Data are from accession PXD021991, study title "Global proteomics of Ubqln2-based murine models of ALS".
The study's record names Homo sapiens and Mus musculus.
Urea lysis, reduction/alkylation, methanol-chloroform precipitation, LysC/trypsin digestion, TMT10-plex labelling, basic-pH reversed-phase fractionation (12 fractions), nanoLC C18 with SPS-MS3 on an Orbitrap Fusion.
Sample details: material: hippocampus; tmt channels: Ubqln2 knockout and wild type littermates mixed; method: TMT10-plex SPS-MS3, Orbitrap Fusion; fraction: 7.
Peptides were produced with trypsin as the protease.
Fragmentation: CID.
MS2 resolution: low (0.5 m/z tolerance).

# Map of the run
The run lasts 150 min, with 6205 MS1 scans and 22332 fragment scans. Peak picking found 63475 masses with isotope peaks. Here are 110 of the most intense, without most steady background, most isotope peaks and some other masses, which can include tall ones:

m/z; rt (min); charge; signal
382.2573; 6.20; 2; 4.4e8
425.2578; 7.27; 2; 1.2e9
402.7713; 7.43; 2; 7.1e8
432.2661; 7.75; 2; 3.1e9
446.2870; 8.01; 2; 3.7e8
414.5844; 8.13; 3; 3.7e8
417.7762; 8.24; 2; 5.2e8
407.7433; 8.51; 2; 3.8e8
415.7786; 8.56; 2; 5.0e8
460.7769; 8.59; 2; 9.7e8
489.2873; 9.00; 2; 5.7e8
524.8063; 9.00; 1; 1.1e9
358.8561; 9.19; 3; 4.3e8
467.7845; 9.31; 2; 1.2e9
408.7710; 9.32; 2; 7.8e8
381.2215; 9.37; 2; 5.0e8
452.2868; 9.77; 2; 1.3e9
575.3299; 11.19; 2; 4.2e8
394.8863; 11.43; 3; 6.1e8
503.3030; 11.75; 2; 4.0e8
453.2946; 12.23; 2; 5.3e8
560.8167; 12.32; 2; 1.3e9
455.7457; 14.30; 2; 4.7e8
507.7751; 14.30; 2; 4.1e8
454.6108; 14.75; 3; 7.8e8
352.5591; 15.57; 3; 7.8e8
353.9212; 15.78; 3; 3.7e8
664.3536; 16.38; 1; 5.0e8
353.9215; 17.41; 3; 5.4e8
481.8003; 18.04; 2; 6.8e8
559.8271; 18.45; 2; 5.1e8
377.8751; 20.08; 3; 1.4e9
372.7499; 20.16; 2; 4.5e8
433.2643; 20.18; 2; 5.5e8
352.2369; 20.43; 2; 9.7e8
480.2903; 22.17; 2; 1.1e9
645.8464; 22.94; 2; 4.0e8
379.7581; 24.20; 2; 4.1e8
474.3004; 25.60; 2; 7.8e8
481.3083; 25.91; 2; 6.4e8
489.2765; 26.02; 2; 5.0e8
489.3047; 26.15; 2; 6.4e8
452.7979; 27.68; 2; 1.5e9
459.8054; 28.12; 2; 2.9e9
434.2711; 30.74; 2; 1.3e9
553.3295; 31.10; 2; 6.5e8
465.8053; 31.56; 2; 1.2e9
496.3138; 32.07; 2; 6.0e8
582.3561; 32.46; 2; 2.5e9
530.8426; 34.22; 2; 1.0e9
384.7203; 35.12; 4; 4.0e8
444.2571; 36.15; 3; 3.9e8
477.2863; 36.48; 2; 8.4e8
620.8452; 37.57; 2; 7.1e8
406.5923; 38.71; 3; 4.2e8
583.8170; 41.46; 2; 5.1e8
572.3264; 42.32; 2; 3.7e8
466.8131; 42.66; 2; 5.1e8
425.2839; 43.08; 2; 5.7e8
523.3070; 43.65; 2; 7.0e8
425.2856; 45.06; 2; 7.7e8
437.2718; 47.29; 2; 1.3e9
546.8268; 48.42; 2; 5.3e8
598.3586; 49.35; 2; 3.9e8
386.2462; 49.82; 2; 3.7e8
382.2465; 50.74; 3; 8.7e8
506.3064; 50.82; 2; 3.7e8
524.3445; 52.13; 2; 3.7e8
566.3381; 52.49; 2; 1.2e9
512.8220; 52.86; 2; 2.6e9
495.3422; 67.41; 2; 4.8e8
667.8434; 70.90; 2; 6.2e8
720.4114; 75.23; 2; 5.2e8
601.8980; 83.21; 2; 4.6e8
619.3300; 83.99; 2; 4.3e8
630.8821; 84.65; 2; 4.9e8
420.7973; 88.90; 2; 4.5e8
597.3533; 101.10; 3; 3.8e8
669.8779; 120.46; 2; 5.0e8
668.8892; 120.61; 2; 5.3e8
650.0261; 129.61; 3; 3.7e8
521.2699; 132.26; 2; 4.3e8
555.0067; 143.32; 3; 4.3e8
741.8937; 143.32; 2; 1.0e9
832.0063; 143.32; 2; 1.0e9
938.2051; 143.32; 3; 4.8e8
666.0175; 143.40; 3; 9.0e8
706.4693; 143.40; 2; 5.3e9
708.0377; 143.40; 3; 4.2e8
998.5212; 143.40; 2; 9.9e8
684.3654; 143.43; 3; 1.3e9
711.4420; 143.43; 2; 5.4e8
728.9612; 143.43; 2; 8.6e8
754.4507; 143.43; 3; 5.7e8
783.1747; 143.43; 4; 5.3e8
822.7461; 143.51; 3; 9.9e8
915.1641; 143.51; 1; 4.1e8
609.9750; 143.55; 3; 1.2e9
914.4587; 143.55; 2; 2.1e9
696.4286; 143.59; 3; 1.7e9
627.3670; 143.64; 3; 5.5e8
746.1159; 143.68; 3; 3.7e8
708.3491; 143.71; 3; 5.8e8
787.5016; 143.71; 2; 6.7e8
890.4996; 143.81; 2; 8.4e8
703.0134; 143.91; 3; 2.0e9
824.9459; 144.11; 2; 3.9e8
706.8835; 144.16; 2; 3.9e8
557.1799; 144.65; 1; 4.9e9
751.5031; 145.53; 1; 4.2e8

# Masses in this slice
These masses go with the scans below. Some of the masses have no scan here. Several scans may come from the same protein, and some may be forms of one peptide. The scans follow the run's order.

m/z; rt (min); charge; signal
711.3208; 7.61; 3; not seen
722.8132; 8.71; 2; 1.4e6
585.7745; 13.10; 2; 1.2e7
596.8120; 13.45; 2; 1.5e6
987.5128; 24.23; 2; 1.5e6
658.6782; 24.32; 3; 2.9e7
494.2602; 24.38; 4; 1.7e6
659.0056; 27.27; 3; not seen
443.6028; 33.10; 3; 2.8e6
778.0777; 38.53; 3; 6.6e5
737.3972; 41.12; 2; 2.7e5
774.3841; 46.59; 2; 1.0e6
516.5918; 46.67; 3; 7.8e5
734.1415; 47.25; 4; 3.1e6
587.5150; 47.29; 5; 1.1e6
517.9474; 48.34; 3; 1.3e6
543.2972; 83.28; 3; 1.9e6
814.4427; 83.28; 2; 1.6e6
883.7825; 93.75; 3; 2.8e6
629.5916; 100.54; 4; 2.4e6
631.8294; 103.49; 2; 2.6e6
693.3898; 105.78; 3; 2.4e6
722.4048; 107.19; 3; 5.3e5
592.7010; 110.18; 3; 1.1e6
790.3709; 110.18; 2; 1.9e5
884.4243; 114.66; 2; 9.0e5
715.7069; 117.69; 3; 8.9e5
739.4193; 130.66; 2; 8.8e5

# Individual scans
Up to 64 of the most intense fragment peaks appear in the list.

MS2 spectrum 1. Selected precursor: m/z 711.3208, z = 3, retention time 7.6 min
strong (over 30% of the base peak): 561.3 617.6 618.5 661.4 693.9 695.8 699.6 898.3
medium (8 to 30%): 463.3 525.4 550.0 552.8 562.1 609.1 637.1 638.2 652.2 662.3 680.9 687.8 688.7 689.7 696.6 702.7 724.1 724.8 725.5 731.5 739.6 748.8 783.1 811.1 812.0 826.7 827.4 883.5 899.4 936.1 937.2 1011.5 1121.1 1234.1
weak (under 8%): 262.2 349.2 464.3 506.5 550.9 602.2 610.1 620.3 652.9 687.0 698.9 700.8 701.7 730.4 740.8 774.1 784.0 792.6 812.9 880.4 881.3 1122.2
Candidate: (tmt)-NSGNSSC(cam)GGAISSSSSNSSR, confident
From: Oxysterol-binding protein-related protein 11 (Osbpl11, Q8CI95)
Peak assignments: 262.2 (y2 +SR), 349.2 (y3 +S), 463.3 (y4 +N), 550.0 (y5 +S), 637.1 (y6 +S), 724.1 (y7 +S), 811.1 (y8 +S), 898.3 (y9 +S), 602.2 (b4), 1121.1 (b10), 561.3 (b10^2), 617.6 (b11^2 +I), 661.4 (b12^2 +S), 652.2 (b12-H2O^2), 695.8 (b13-H2O^2), 936.1 (b7 or b18^2), 550.9 (y5 iso1), 899.4 (y9 iso1), 1122.2 (b10 iso1)

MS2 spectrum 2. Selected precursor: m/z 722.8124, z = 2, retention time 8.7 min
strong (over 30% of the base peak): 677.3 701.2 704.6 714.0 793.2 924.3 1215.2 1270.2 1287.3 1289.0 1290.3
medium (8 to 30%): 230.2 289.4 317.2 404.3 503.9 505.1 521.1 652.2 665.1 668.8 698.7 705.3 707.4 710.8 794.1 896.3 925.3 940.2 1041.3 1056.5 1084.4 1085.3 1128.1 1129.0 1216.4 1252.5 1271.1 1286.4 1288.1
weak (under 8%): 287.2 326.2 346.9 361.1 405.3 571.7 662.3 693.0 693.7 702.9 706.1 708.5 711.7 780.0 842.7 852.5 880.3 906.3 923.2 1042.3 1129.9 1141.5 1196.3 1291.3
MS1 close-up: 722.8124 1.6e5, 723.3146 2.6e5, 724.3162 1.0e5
Candidate: (tmt)-SSTC(cam)QMC(cam)GER, confident
From: Tetraspanin-31 (Tspan31, Q9CQ88)
Peak assignments: 361.1 (y3 +GER), 521.1 (y4 +C(cam)), 652.2 (y5 +M), 940.2 (y7 +C(cam)Q), 1041.3 (y8 +T), 317.2 (b1 +(tmt)-S), 404.3 (b2 +S), 665.1 (b4 +TC(cam)), 793.2 (b5 +Q), 924.3 (b6 +M), 1084.4 (b7 +C(cam)), 1141.5 (b8 +G), 287.2 (y2-NH3), 923.2 (y7-NH3), 906.3 (b6-H2O), 1252.5 (b9-H2O), 896.3 (a6), 714.0 (p-H2O^2), 794.1 (b5 iso1), 925.3 (b6 iso1), 1042.3 (y8 iso1), 1085.3 (b7 iso1)

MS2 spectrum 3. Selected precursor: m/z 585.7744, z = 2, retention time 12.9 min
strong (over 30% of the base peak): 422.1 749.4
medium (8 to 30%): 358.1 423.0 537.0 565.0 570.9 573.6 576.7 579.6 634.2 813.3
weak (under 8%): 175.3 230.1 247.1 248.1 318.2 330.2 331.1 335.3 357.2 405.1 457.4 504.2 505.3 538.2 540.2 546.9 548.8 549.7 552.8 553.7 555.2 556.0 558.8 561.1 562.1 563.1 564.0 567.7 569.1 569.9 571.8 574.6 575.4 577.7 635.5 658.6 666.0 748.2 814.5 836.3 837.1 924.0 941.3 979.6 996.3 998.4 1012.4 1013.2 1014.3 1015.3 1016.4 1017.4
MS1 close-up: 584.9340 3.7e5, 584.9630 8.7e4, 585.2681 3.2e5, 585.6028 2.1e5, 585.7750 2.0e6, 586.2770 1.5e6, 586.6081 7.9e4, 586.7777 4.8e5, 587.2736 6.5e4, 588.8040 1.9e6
Candidate: (tmt)-QFEDSC(cam)R, confident
From: Probable phospholipid-transporting ATPase IIA (Atp9a, O70228)
Peak assignments: 422.1 (y3 +SC(cam)R), 537.0 (y4 +D), 666.0 (y5 +E), 813.3 (y6 +F), 358.1 (b1 +(tmt)-Q), 505.3 (b2 +F), 634.2 (b3 +E), 749.4 (b4 +D), 836.3 (b5 +S), 996.3 (b6 +C(cam)), 405.1 (y3-NH3), 576.7 (p-H2O^2), 423.0 (y3 iso1), 538.2 (y4 iso1)

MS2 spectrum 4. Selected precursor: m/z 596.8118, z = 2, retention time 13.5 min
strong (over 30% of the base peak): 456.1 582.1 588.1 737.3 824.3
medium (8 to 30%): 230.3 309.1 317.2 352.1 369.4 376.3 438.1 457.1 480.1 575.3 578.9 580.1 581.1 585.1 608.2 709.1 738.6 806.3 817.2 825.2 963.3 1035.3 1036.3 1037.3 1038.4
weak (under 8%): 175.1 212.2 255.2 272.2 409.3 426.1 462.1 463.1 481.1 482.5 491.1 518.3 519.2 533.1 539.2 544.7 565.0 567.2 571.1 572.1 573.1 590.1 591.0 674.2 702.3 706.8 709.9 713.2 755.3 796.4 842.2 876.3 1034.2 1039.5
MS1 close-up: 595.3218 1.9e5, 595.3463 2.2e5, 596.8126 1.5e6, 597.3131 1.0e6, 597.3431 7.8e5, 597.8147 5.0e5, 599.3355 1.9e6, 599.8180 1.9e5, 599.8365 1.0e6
Candidate: (tmt)-SYQESPPR, confident
From: 5'-AMP-activated protein kinase subunit gamma-2 (Prkag2, Q91WG5)
Peak assignments: 175.1 (y1 +R), 272.2 (y2 +P), 456.1 (y4 +SP), 585.1 (y5 +E), 713.2 (y6 +Q), 876.3 (y7 +Y), 317.2 (b1 +(tmt)-S), 480.1 (b2 +Y), 608.2 (b3 +Q), 737.3 (b4 +E), 824.3 (b5 +S), 352.1 (y3-NH3), 438.1 (y4-H2O), 567.2 (y5-H2O), 462.1 (b2-H2O), 590.1 (b3-H2O), 806.3 (b5-H2O), 796.4 (a5), 588.1 (p-H2O^2), 457.1 (y4 iso1), 481.1 (b2 iso1), 825.2 (b5 iso1)

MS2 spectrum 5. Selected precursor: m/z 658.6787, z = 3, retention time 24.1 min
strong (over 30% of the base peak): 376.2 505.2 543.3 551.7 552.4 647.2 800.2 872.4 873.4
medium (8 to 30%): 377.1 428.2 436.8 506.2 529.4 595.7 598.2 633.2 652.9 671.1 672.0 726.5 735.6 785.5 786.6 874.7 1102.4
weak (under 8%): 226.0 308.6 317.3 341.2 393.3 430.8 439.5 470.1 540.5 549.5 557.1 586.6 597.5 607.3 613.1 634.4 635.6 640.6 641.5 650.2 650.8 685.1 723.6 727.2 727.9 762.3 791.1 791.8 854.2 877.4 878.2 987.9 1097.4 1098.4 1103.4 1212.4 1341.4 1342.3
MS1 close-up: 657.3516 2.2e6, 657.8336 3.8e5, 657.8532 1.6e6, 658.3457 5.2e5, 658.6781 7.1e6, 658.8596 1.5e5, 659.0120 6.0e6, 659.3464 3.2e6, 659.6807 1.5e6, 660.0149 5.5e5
Candidate: (tmt)-PTTQQSPQDEQEK(tmt), confident
From: Vacuolar protein sorting-associated protein 35 (Vps35, Q9EQH3)
Peak assignments: 376.2 (y1 +K(tmt)), 505.2 (y2 +E), 633.2 (y3 +Q), 762.3 (y4 +E), 877.4 (y5 +D), 1102.4 (y7 +PQ), 551.7 (y7^2), 595.7 (y8^2 +S), 428.2 (b2 +(tmt)-PT), 529.4 (b3 +T), 785.5 (b5 +QQ), 872.4 (b6 +S), 436.8 (b6^2), 1097.4 (b8 +PQ), 1212.4 (b9 +D), 1341.4 (b10 +E), 671.1 (b10^2), 735.6 (b11^2 +Q), 800.2 (b12^2 +E), 650.2 (y9-H2O^2), 726.5 (b11-H2O^2), 598.2 (b9-H2O^2 or b9-NH3^2), 652.9 (p-H2O^3), 377.1 (y1 iso1), 506.2 (y2 iso1), 786.6 (b5 iso1), 878.2 (y5 iso1), 1342.3 (b10 iso1)

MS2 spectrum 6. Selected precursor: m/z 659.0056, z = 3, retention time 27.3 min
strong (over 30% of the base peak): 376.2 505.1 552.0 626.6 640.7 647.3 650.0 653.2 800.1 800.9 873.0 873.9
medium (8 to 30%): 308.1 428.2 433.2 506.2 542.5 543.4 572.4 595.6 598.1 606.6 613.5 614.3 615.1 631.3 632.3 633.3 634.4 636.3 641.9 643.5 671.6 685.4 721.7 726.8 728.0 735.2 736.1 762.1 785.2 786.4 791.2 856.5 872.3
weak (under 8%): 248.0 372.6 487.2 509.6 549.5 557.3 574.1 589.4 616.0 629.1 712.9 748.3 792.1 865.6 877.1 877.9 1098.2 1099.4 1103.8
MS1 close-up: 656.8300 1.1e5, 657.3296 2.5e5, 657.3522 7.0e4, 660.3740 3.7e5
Candidate: (tmt)-PTTQQ(deam)SPQDEQEK(tmt), possible; (tmt)-PTTQ(deam)QSPQDEQEK(tmt), unlikely; (tmt)-PTTQQSPQ(deam)DEQEK(tmt), unlikely
From: Vacuolar protein sorting-associated protein 35 (Vps35, Q9EQH3)
Peak assignments for the leading candidate: 376.2 (y1 +K(tmt)), 505.1 (y2 +E), 633.3 (y3 +Q), 762.1 (y4 +E), 552.0 (y7^2 +PQD), 595.6 (y8^2 +S), 428.2 (b2 +(tmt)-PT), 786.4 (b5 +TQQ(deam)), 800.1 (b12^2), 487.2 (y2-H2O), 726.8 (b11-H2O^2), 653.2 (p-H2O^3), 506.2 (y2 iso1)

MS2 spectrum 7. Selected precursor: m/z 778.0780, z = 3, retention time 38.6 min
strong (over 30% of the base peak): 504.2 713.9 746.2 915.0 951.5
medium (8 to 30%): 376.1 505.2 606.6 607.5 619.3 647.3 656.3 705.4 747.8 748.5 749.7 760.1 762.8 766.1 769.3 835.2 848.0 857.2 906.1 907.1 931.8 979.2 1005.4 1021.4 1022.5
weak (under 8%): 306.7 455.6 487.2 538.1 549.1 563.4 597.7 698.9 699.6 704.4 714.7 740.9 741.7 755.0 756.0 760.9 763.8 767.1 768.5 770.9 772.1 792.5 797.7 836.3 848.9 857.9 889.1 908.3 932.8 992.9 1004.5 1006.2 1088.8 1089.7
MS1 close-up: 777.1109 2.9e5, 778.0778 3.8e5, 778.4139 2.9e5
Candidate: (tmt)-RPEAVQNTSVDASEDQK(tmt), confident
From: cGMP-dependent 3',5'-cyclic phosphodiesterase (Pde2a, Q922S4)
Peak assignments: 376.1 (y1 +K(tmt)), 504.2 (y2 +Q), 619.3 (y3 +D), 748.5 (y4 +E), 835.2 (y5 +S), 1021.4 (y7 +DA), 306.7 (b3^2 +(tmt)-RPE), 563.4 (b8^2), 606.6 (b9^2 +S), 656.3 (b10^2 +V), 713.9 (b11^2 +D), 749.7 (b12^2 +A), 857.2 (b14^2 +SE), 915.0 (b15^2 +D), 979.2 (b16^2 +Q), 487.2 (y2-NH3), 647.3 (b10-H2O^2), 906.1 (y6 or b15-H2O^2), 505.2 (y2 iso1), 836.3 (y5 iso1), 1022.5 (y7 iso1)

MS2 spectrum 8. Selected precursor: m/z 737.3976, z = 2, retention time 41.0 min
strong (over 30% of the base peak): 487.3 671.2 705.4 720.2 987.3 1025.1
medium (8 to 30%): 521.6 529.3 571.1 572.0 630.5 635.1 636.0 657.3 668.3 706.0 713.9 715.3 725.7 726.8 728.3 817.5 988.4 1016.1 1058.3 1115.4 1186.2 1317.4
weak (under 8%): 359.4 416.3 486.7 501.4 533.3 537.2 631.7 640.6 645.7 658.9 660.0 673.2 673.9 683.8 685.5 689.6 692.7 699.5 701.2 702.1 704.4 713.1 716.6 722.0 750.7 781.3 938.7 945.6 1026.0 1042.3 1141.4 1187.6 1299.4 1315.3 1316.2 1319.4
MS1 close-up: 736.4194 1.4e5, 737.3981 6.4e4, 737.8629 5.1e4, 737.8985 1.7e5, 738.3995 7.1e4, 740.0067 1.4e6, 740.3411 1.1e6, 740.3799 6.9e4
Candidate: (tmt)-EGLQASGDAQLR, confident
From: Dehydrodolichyl diphosphate synthase complex subunit Dhdds (Dhdds, Q99KU1)
Peak assignments: 487.3 (y4), 817.5 (y8), 1115.4 (y11 +GLQ), 529.3 (b3 +(tmt)-EGL), 657.3 (b4 +Q), 987.3 (b8), 1299.4 (b11 +AQL), 1058.3 (b9 or y10), 988.4 (b8 iso1)

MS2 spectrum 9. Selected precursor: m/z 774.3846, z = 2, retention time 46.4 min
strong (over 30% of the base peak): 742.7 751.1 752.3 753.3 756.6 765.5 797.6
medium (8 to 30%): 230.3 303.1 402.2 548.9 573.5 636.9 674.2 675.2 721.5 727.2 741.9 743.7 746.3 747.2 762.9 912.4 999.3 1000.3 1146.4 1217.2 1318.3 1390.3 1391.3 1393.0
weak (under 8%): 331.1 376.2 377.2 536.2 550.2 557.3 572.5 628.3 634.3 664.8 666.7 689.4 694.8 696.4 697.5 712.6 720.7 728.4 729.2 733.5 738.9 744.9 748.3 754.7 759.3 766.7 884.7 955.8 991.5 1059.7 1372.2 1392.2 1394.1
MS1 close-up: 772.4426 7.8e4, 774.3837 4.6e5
Candidate: (tmt)-TAFSDC(cam)TC(cam)K(tmt), confident
From: ADP-ribosylation factor-related protein 1 (Arfrp1, Q8BXL7)
Peak assignments: 376.2 (y1 +K(tmt)), 536.2 (y2 +C(cam)), 797.6 (y4 +C(cam)T), 912.4 (y5 +D), 999.3 (y6 +S), 1146.4 (y7 +F), 573.5 (y7^2), 1217.2 (y8 +A), 331.1 (b1 +(tmt)-T), 402.2 (b2 +A), 548.9 (b3 +F), 751.1 (b5 +SD), 303.1 (a1), 765.5 (p-H2O^2), 1000.3 (y6 iso1)

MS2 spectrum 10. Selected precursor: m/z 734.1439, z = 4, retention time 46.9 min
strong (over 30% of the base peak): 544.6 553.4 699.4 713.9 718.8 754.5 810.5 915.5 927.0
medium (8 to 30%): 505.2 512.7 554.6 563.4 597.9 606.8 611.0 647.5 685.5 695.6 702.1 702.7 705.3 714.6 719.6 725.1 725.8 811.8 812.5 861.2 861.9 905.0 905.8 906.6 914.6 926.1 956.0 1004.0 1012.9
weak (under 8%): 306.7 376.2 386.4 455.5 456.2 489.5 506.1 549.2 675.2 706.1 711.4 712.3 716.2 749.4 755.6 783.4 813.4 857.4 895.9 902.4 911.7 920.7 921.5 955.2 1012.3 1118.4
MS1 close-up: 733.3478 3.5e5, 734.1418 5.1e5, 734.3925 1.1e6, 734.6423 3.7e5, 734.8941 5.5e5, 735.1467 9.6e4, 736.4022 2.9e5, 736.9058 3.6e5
Against scan 7, this peptide measures about 601.33 Da heavier. Recurring here: scan 7's b3^2, b8^2, b9^2, b11^2, b12^2, b14^2 and y1.
Candidate: (tmt)-RPEAVQNTSVDASEDQK(tmt)DEK(tmt), confident
From: cGMP-dependent 3',5'-cyclic phosphodiesterase (Pde2a, Q922S4)
Peak assignments: 376.2 (y1 +K(tmt)), 505.2 (y2 +E), 489.5 (y4^2 +K(tmt)D), 553.4 (y5^2 +Q), 611.0 (y6^2 +D), 718.8 (y8^2 +SE), 861.9 (y11^2 +VDA), 905.0 (y12^2 +S), 1012.9 (y14^2 +NT), 386.4 (b1 +(tmt)-R), 306.7 (b3^2 +PE), 512.7 (b7^2), 563.4 (b8^2 +T), 606.8 (b9^2 +S), 713.9 (b11^2 +VD), 749.4 (b12^2 +A), 857.4 (b14^2 +SE), 810.5 (b18^3), 647.5 (b10-H2O^2), 754.5 (y9^2 or a5), 506.1 (y2 iso1)

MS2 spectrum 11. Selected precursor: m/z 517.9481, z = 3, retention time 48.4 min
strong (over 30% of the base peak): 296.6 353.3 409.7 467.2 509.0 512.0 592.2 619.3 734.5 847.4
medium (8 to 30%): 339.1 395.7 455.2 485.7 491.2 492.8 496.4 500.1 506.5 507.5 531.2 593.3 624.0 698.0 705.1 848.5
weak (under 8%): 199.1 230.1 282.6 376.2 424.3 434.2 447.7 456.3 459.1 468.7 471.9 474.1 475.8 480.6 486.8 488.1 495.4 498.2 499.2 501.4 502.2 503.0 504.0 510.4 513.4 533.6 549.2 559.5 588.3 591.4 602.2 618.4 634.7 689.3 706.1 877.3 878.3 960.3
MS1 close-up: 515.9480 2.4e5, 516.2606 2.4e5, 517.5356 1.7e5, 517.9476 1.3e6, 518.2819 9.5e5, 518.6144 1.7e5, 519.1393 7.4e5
Candidate: (tmt)-PQHLIDQGQMR, confident
From: Brefeldin A-inhibited guanine nucleotide-exchange protein 3 (Arfgef3, Q3UGY8)
Peak assignments: 434.2 (y3 +QMR), 491.2 (y4 +G), 619.3 (y5 +Q), 734.5 (y6 +D), 847.4 (y7 +I), 424.3 (y7^2), 549.2 (y9^2 +HL), 455.2 (b2 +(tmt)-PQ), 592.2 (b3 +H), 296.6 (b3^2), 705.1 (b4 +L), 353.3 (b4^2), 409.7 (b5^2 +I), 467.2 (b6^2 +D), 531.2 (b7^2 +Q), 624.0 (b9^2 +GQ), 689.3 (b10^2 +M), 512.0 (p-H2O^3), 456.3 (b2 iso1), 593.3 (b3 iso1), 706.1 (b4 iso1), 848.5 (y7 iso1)

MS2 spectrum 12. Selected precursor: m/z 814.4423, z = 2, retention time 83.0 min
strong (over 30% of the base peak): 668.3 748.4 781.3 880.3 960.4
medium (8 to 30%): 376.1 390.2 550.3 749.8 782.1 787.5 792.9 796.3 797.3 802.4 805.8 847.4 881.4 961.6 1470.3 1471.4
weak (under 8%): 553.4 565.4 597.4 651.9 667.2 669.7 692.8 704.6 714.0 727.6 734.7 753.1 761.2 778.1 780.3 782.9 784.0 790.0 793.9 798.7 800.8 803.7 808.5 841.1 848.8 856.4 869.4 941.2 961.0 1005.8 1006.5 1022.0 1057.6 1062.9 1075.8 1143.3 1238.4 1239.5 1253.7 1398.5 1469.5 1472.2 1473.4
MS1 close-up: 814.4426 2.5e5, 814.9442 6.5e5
Candidate: (tmt)-C(cam)YDIVPTSSK(tmt), confident
From: 5'-AMP-activated protein kinase subunit gamma-2 (Prkag2, Q91WG5)
Peak assignments: 376.1 (y1 +K(tmt)), 550.3 (y3 +SS), 748.4 (y5 +PT), 847.4 (y6 +V), 960.4 (y7 +I), 390.2 (b1 +(tmt)-C(cam)), 668.3 (b3 +YD), 781.3 (b4 +I), 880.3 (b5 +V), 1057.6 (y8-H2O), 782.1 (b4 iso1), 881.4 (b5 iso1)

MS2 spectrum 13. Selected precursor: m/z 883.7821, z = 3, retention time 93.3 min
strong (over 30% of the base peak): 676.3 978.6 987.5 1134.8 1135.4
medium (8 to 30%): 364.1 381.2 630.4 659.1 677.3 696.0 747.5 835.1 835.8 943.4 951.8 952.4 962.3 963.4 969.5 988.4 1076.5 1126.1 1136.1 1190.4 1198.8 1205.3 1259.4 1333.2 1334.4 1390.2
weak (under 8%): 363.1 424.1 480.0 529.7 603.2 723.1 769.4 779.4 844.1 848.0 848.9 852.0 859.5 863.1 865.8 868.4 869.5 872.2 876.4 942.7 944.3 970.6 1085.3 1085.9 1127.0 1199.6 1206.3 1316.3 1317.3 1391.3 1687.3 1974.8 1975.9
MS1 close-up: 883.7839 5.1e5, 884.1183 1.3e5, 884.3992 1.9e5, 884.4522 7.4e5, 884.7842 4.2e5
Candidate: (tmt)-SSSQEQSLEQGPSLNTAPVVQPH, confident
From: Brefeldin A-inhibited guanine nucleotide-exchange protein 3 (Arfgef3, Q3UGY8)
Peak assignments: 381.2 (y3 +QPH), 480.0 (y4 +V), 676.3 (y6 +PV), 747.5 (y7 +A), 962.3 (y9 +NT), 1259.4 (y12 +PSL), 630.4 (y12^2), 659.1 (y13^2 +G), 723.1 (y14^2 +Q), 844.1 (y16^2 +LE), 876.4 (b6), 1076.5 (b8 +SL), 696.0 (b11^2 +EQG), 952.4 (b16^2), 987.5 (b17^2 +A), 1134.8 (b20^2 +PVV), 1198.8 (b21^2 +Q), 363.1 (y3-H2O), 364.1 (y3-NH3), 978.6 (b17-H2O^2), 1126.1 (b20-H2O^2), 835.1 (y16-H2O^2 or b14-H2O^2), 677.3 (y6 iso1)

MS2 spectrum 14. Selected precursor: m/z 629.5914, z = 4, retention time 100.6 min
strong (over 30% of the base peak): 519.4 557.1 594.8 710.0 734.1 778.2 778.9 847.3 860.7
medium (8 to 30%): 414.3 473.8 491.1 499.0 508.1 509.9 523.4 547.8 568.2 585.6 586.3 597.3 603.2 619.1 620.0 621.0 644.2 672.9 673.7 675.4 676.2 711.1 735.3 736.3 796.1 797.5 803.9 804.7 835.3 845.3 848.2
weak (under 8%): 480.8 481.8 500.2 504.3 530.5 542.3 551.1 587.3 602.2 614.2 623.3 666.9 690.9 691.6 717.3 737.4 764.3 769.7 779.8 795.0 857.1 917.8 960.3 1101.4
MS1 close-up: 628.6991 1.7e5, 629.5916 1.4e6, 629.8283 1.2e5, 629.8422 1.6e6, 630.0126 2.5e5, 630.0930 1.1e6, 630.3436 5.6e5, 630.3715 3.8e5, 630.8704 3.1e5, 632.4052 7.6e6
Against scan 11, this peptide measures about 963.51 Da heavier. Shared peaks include that scan's y4, y5, y6 and y7. Shifted by that mass, divided by the ion's charge: that scan's b4^2 to 835.3 (b13^2 here).
Candidate: (tmt)-GPDSPLLQRPQHLIDQGQMR, confident
From: Brefeldin A-inhibited guanine nucleotide-exchange protein 3 (Arfgef3, Q3UGY8)
Peak assignments: 491.1 (y4), 619.1 (y5 +Q), 734.1 (y6 +D), 847.3 (y7 +I), 960.3 (y8 +L), 803.9 (y13^2), 860.7 (y14^2 +L), 644.2 (y16^3 +PL), 499.0 (b3 +(tmt)-GPD), 597.3 (b9^2), 710.0 (b11^2 +PQ), 778.9 (b12^2 +H), 835.3 (b13^2 +L), 557.1 (b13^3), 594.8 (b14^3 +I), 602.2 (y5-NH3), 519.4 (b12^3 or b8^2), 620.0 (y5 iso1), 735.3 (y6 iso1), 848.2 (y7 iso1)

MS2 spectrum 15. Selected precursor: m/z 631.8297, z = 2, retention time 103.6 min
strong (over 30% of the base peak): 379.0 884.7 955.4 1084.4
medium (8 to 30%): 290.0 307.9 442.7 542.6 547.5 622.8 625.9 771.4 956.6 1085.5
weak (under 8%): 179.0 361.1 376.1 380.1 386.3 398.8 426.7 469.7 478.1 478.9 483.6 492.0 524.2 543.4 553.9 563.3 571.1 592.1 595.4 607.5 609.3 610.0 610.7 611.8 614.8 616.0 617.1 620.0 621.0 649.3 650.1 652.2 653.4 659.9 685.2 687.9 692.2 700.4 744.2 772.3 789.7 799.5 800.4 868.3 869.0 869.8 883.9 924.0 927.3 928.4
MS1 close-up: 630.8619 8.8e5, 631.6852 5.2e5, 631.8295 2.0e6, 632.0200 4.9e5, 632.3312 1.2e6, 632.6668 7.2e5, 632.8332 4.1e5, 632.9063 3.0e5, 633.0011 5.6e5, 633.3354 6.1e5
Candidate: (tmt)-EVIEAIAEC(cam), confident
From: 1-phosphatidylinositol 4,5-bisphosphate phosphodiesterase beta-1 (Plcb1, Q9Z1B3)
Peak assignments: 179.0 (y1 +C(cam)), 307.9 (y2 +E), 379.0 (y3 +A), 492.0 (y4 +I), 692.2 (y6 +EA), 700.4 (b4), 771.4 (b5 +A), 955.4 (b7 +IA), 1084.4 (b8 +E), 290.0 (y2-H2O), 622.8 (p-H2O^2), 380.1 (y3 iso1), 772.3 (b5 iso1), 956.6 (b7 iso1), 1085.5 (b8 iso1)

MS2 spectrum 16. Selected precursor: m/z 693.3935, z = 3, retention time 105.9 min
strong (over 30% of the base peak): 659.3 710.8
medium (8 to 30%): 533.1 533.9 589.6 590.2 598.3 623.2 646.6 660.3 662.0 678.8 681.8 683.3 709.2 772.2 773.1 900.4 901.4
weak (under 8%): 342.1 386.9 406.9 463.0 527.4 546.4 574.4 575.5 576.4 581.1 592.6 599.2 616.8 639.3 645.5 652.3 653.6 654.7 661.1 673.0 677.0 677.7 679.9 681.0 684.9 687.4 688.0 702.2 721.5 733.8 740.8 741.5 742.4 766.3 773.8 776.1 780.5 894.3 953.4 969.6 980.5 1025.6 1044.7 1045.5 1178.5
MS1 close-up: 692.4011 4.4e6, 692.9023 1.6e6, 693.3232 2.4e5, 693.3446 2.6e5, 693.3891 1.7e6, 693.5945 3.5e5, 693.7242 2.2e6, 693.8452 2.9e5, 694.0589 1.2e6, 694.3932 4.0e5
Candidate: (tmt)-TPVAPAQNGIQLPVSNSR, probable
From: Tubulin--tyrosine ligase (Ttl, P38585)
Peak assignments: 463.0 (y4), 659.3 (y6 +PV), 772.2 (y7 +L), 900.4 (y8 +Q), 740.8 (y14^2), 598.3 (b4), 766.3 (b6 +PA), 894.3 (b7 +Q), 533.1 (b9^2 +NG), 1178.5 (b10 +I), 590.2 (b10^2), 710.8 (b12^2 +QL), 683.3 (y13-H2O^2), 599.2 (b4 iso1), 660.3 (y6 iso1), 901.4 (y8 iso1)

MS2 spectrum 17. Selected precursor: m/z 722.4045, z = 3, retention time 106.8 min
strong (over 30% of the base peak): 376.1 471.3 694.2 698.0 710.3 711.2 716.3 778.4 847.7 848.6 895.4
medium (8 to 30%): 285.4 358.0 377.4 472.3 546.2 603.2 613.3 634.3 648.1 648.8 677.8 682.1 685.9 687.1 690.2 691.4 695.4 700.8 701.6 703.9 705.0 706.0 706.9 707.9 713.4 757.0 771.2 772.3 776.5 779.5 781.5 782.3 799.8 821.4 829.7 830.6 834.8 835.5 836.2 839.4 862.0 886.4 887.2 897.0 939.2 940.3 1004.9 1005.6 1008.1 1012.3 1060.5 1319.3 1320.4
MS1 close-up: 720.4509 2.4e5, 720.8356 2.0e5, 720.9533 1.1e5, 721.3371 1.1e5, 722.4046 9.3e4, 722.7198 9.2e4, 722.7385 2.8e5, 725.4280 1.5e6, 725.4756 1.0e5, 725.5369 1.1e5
Candidate: (tmt)-QIPPLGPQEN(deam)GNSGGIK(tmt), likely; (tmt)-QIPPLGPQENGN(deam)SGGIK(tmt), unlikely
From: Ras-related protein Rab-31 (Rab31, Q921E2)
Peak assignments for the leading candidate: 376.1 (y1 +K(tmt)), 546.2 (y3 +GI), 603.2 (y4 +G), 690.2 (y5 +S), 694.2 (y12^2), 799.8 (y14^2 +PL), 847.7 (y15^2 +P), 358.0 (b1 +(tmt)-Q), 778.4 (b5), 835.5 (b6 +G), 1060.5 (b8 +PQ), 895.4 (b16^2), 471.3 (b2 or y2-H2O), 716.3 (p-H2O^3), 779.5 (b5 iso1)

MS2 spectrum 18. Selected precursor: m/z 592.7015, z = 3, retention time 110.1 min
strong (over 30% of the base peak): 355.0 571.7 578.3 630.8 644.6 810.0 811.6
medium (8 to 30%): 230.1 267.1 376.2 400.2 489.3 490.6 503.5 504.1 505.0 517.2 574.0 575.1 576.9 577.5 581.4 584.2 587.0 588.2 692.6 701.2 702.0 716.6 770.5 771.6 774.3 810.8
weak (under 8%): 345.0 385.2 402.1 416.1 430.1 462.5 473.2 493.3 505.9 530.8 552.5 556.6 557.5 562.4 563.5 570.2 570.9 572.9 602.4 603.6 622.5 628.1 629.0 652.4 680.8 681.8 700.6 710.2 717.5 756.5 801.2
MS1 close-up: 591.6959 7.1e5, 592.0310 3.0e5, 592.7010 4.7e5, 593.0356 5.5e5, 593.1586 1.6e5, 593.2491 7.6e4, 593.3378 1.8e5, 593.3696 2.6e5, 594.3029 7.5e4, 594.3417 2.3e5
Candidate: unidentified

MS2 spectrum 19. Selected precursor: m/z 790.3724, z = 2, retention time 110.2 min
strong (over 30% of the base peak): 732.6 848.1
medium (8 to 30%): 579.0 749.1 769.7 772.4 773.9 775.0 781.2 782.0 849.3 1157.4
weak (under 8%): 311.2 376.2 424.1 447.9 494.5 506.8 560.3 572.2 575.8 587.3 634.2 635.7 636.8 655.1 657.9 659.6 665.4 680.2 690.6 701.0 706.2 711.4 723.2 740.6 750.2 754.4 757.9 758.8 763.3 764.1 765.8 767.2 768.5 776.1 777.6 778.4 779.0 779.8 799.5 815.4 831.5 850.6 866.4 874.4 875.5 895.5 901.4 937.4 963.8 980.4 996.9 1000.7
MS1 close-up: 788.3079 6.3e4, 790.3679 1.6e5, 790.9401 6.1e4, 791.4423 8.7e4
Candidate: (ac)-M(ox)EEWDVPQMK(tmt), probable
From: Guanine nucleotide-binding protein G(I)/G(S)/G(O) subunit gamma-13 (Gng13, Q9JMF3)
Peak assignments: 376.2 (y1 +K(tmt)), 732.6 (y4 +PQM), 831.5 (y5 +V), 634.2 (b4), 749.1 (b5 +D), 848.1 (b6 +V), 781.2 (p-H2O^2), 750.2 (b5 iso1), 849.3 (b6 iso1)

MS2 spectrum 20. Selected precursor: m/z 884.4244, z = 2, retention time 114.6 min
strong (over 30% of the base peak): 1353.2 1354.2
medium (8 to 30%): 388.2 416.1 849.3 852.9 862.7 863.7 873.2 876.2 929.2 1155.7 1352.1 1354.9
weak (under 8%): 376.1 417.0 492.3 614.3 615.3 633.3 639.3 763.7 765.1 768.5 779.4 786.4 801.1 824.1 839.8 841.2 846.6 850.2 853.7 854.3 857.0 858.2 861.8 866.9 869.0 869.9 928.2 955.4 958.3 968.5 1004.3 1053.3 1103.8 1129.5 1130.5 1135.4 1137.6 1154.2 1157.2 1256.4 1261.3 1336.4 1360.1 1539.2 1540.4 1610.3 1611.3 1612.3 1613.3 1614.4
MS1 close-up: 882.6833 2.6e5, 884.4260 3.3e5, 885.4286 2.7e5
Candidate: (tmt)-WPTPEC(cam)EMVAYR, probable
From: Protein zyg-11 homolog B (Zyg11b, Q3UFS0)
Peak assignments: 639.3 (y5), 768.5 (y6 +E), 416.1 (b1 +(tmt)-W), 614.3 (b3 +PT), 1129.5 (b7), 1137.6 (y9-NH3), 388.2 (a1), 417.0 (b1 iso1)

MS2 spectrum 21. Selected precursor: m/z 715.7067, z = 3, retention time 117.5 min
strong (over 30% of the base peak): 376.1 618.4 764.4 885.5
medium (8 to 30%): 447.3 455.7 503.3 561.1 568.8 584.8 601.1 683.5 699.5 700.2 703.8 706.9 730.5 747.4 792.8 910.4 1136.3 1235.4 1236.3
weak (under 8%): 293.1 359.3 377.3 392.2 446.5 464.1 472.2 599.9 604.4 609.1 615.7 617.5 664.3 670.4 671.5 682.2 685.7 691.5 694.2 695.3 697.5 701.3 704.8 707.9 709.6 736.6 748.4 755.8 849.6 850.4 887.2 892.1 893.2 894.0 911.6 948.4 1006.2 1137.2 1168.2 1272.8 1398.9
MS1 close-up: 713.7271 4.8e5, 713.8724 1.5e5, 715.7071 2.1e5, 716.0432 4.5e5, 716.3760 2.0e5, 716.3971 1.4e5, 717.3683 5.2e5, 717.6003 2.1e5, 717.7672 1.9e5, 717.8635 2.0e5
Candidate: (tmt)-ELGQGSFGMVYEGNAK(tmt), confident
From: Insulin receptor (Insr, P15208)
Peak assignments: 376.1 (y1 +K(tmt)), 447.3 (y2 +A), 561.1 (y3 +N), 747.4 (y5 +EG), 910.4 (y6 +Y), 455.7 (y6^2), 472.2 (b2 +(tmt)-EL), 948.4 (b7), 503.3 (b8^2 +G), 1136.3 (b9 +M), 568.8 (b9^2), 1235.4 (b10 +V), 700.2 (b11^2 +Y), 764.4 (b12^2 +E), 792.8 (b13^2 +G), 885.5 (b15^2 +NA), 601.1 (y4-NH3), 618.4 (b10^2 or y4), 377.3 (y1 iso1), 748.4 (y5 iso1), 1137.2 (b9 iso1), 1236.3 (b10 iso1)

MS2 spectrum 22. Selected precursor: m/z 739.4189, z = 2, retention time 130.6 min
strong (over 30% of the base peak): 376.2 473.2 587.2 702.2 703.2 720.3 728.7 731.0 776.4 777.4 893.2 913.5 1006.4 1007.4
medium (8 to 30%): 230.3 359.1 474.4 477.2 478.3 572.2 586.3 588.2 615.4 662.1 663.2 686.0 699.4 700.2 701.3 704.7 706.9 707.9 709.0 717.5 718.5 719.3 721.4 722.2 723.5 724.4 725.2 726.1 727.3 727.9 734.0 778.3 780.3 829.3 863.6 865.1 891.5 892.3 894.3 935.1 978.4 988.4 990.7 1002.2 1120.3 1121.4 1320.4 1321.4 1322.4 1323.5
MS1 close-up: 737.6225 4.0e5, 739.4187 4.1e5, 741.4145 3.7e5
Candidate: (tmt)-ELDDWLTK(tmt), confident
From: Dystrophin (Dmd, P11531)
Peak assignments: 376.2 (y1 +K(tmt)), 477.2 (y2 +T), 776.4 (y4 +WL), 891.5 (y5 +D), 1006.4 (y6 +D), 359.1 (b1 +(tmt)-E), 587.2 (b3 +LD), 702.2 (b4 +D), 1007.4 (y6 iso1)

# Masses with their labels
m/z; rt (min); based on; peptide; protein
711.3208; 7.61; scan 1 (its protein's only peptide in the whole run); (tmt)-NSGNSSC(cam)GGAISSSSSNSSR; Osbpl11 (rests on one peptide)
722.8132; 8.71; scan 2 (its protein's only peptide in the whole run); (tmt)-SSTC(cam)QMC(cam)GER; Tspan31 (rests on one peptide)
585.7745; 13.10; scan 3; (tmt)-QFEDSC(cam)R; Atp9a
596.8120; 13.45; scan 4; (tmt)-SYQESPPR; Prkag2
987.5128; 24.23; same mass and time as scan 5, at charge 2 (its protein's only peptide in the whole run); (tmt)-PTTQQSPQDEQEK(tmt); Vps35 (rests on one peptide)
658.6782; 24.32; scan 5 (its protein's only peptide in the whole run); (tmt)-PTTQQSPQDEQEK(tmt); Vps35 (rests on one peptide)
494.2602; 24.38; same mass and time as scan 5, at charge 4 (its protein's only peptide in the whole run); (tmt)-PTTQQSPQDEQEK(tmt); Vps35 (rests on one peptide)
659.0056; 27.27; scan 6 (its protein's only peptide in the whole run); (tmt)-PTTQQ(deam)SPQDEQEK(tmt) (site uncertain); Vps35 (rests on one peptide)
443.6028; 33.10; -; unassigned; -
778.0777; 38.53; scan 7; (tmt)-RPEAVQNTSVDASEDQK(tmt); Pde2a
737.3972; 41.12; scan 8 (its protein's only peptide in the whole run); (tmt)-EGLQASGDAQLR; Dhdds (rests on one peptide)
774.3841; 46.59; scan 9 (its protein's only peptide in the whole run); (tmt)-TAFSDC(cam)TC(cam)K(tmt); Arfrp1 (rests on one peptide)
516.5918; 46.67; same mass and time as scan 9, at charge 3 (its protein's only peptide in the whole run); (tmt)-TAFSDC(cam)TC(cam)K(tmt); Arfrp1 (rests on one peptide)
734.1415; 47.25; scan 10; (tmt)-RPEAVQNTSVDASEDQK(tmt)DEK(tmt); Pde2a
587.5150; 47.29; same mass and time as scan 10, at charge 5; (tmt)-RPEAVQNTSVDASEDQK(tmt)DEK(tmt); Pde2a
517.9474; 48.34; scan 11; (tmt)-PQHLIDQGQMR; Arfgef3
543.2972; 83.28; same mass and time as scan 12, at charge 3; (tmt)-C(cam)YDIVPTSSK(tmt); Prkag2
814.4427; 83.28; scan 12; (tmt)-C(cam)YDIVPTSSK(tmt); Prkag2
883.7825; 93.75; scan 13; (tmt)-SSSQEQSLEQGPSLNTAPVVQPH; Arfgef3
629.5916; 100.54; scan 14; (tmt)-GPDSPLLQRPQHLIDQGQMR; Arfgef3
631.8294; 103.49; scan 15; (tmt)-EVIEAIAEC(cam); Plcb1
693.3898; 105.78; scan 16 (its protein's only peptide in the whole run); (tmt)-TPVAPAQNGIQLPVSNSR; Ttl (rests on one peptide)
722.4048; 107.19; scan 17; (tmt)-QIPPLGPQEN(deam)GNSGGIK(tmt) (site uncertain); Rab31
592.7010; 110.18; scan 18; unassigned; -
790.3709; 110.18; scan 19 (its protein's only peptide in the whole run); (ac)-M(ox)EEWDVPQMK(tmt); Gng13 (rests on one peptide)
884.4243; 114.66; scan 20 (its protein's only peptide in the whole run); (tmt)-WPTPEC(cam)EMVAYR; Zyg11b (rests on one peptide)
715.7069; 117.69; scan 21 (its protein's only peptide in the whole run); (tmt)-ELGQGSFGMVYEGNAK(tmt); Insr (rests on one peptide)
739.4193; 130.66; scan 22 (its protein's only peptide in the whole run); (tmt)-ELDDWLTK(tmt); Dmd (rests on one peptide)

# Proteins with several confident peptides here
- Scans 4 and 12: 2 peptides of 5'-AMP-activated protein kinase subunit gamma-2 (Prkag2, Q91WG5). These scans cover residues 109-116 and 267-276 of its 566 residues.
- Scans 7 and 10: 2 peptides of cGMP-dependent 3',5'-cyclic phosphodiesterase (Pde2a, Q922S4). These scans cover residues 196-215 of its 939 residues.
- Scans 11, 13 and 14: 3 peptides of Brefeldin A-inhibited guanine nucleotide-exchange protein 3 (Arfgef3, Q3UGY8). These scans cover residues 1056-1078 and 2051-2070 of its 2170 residues.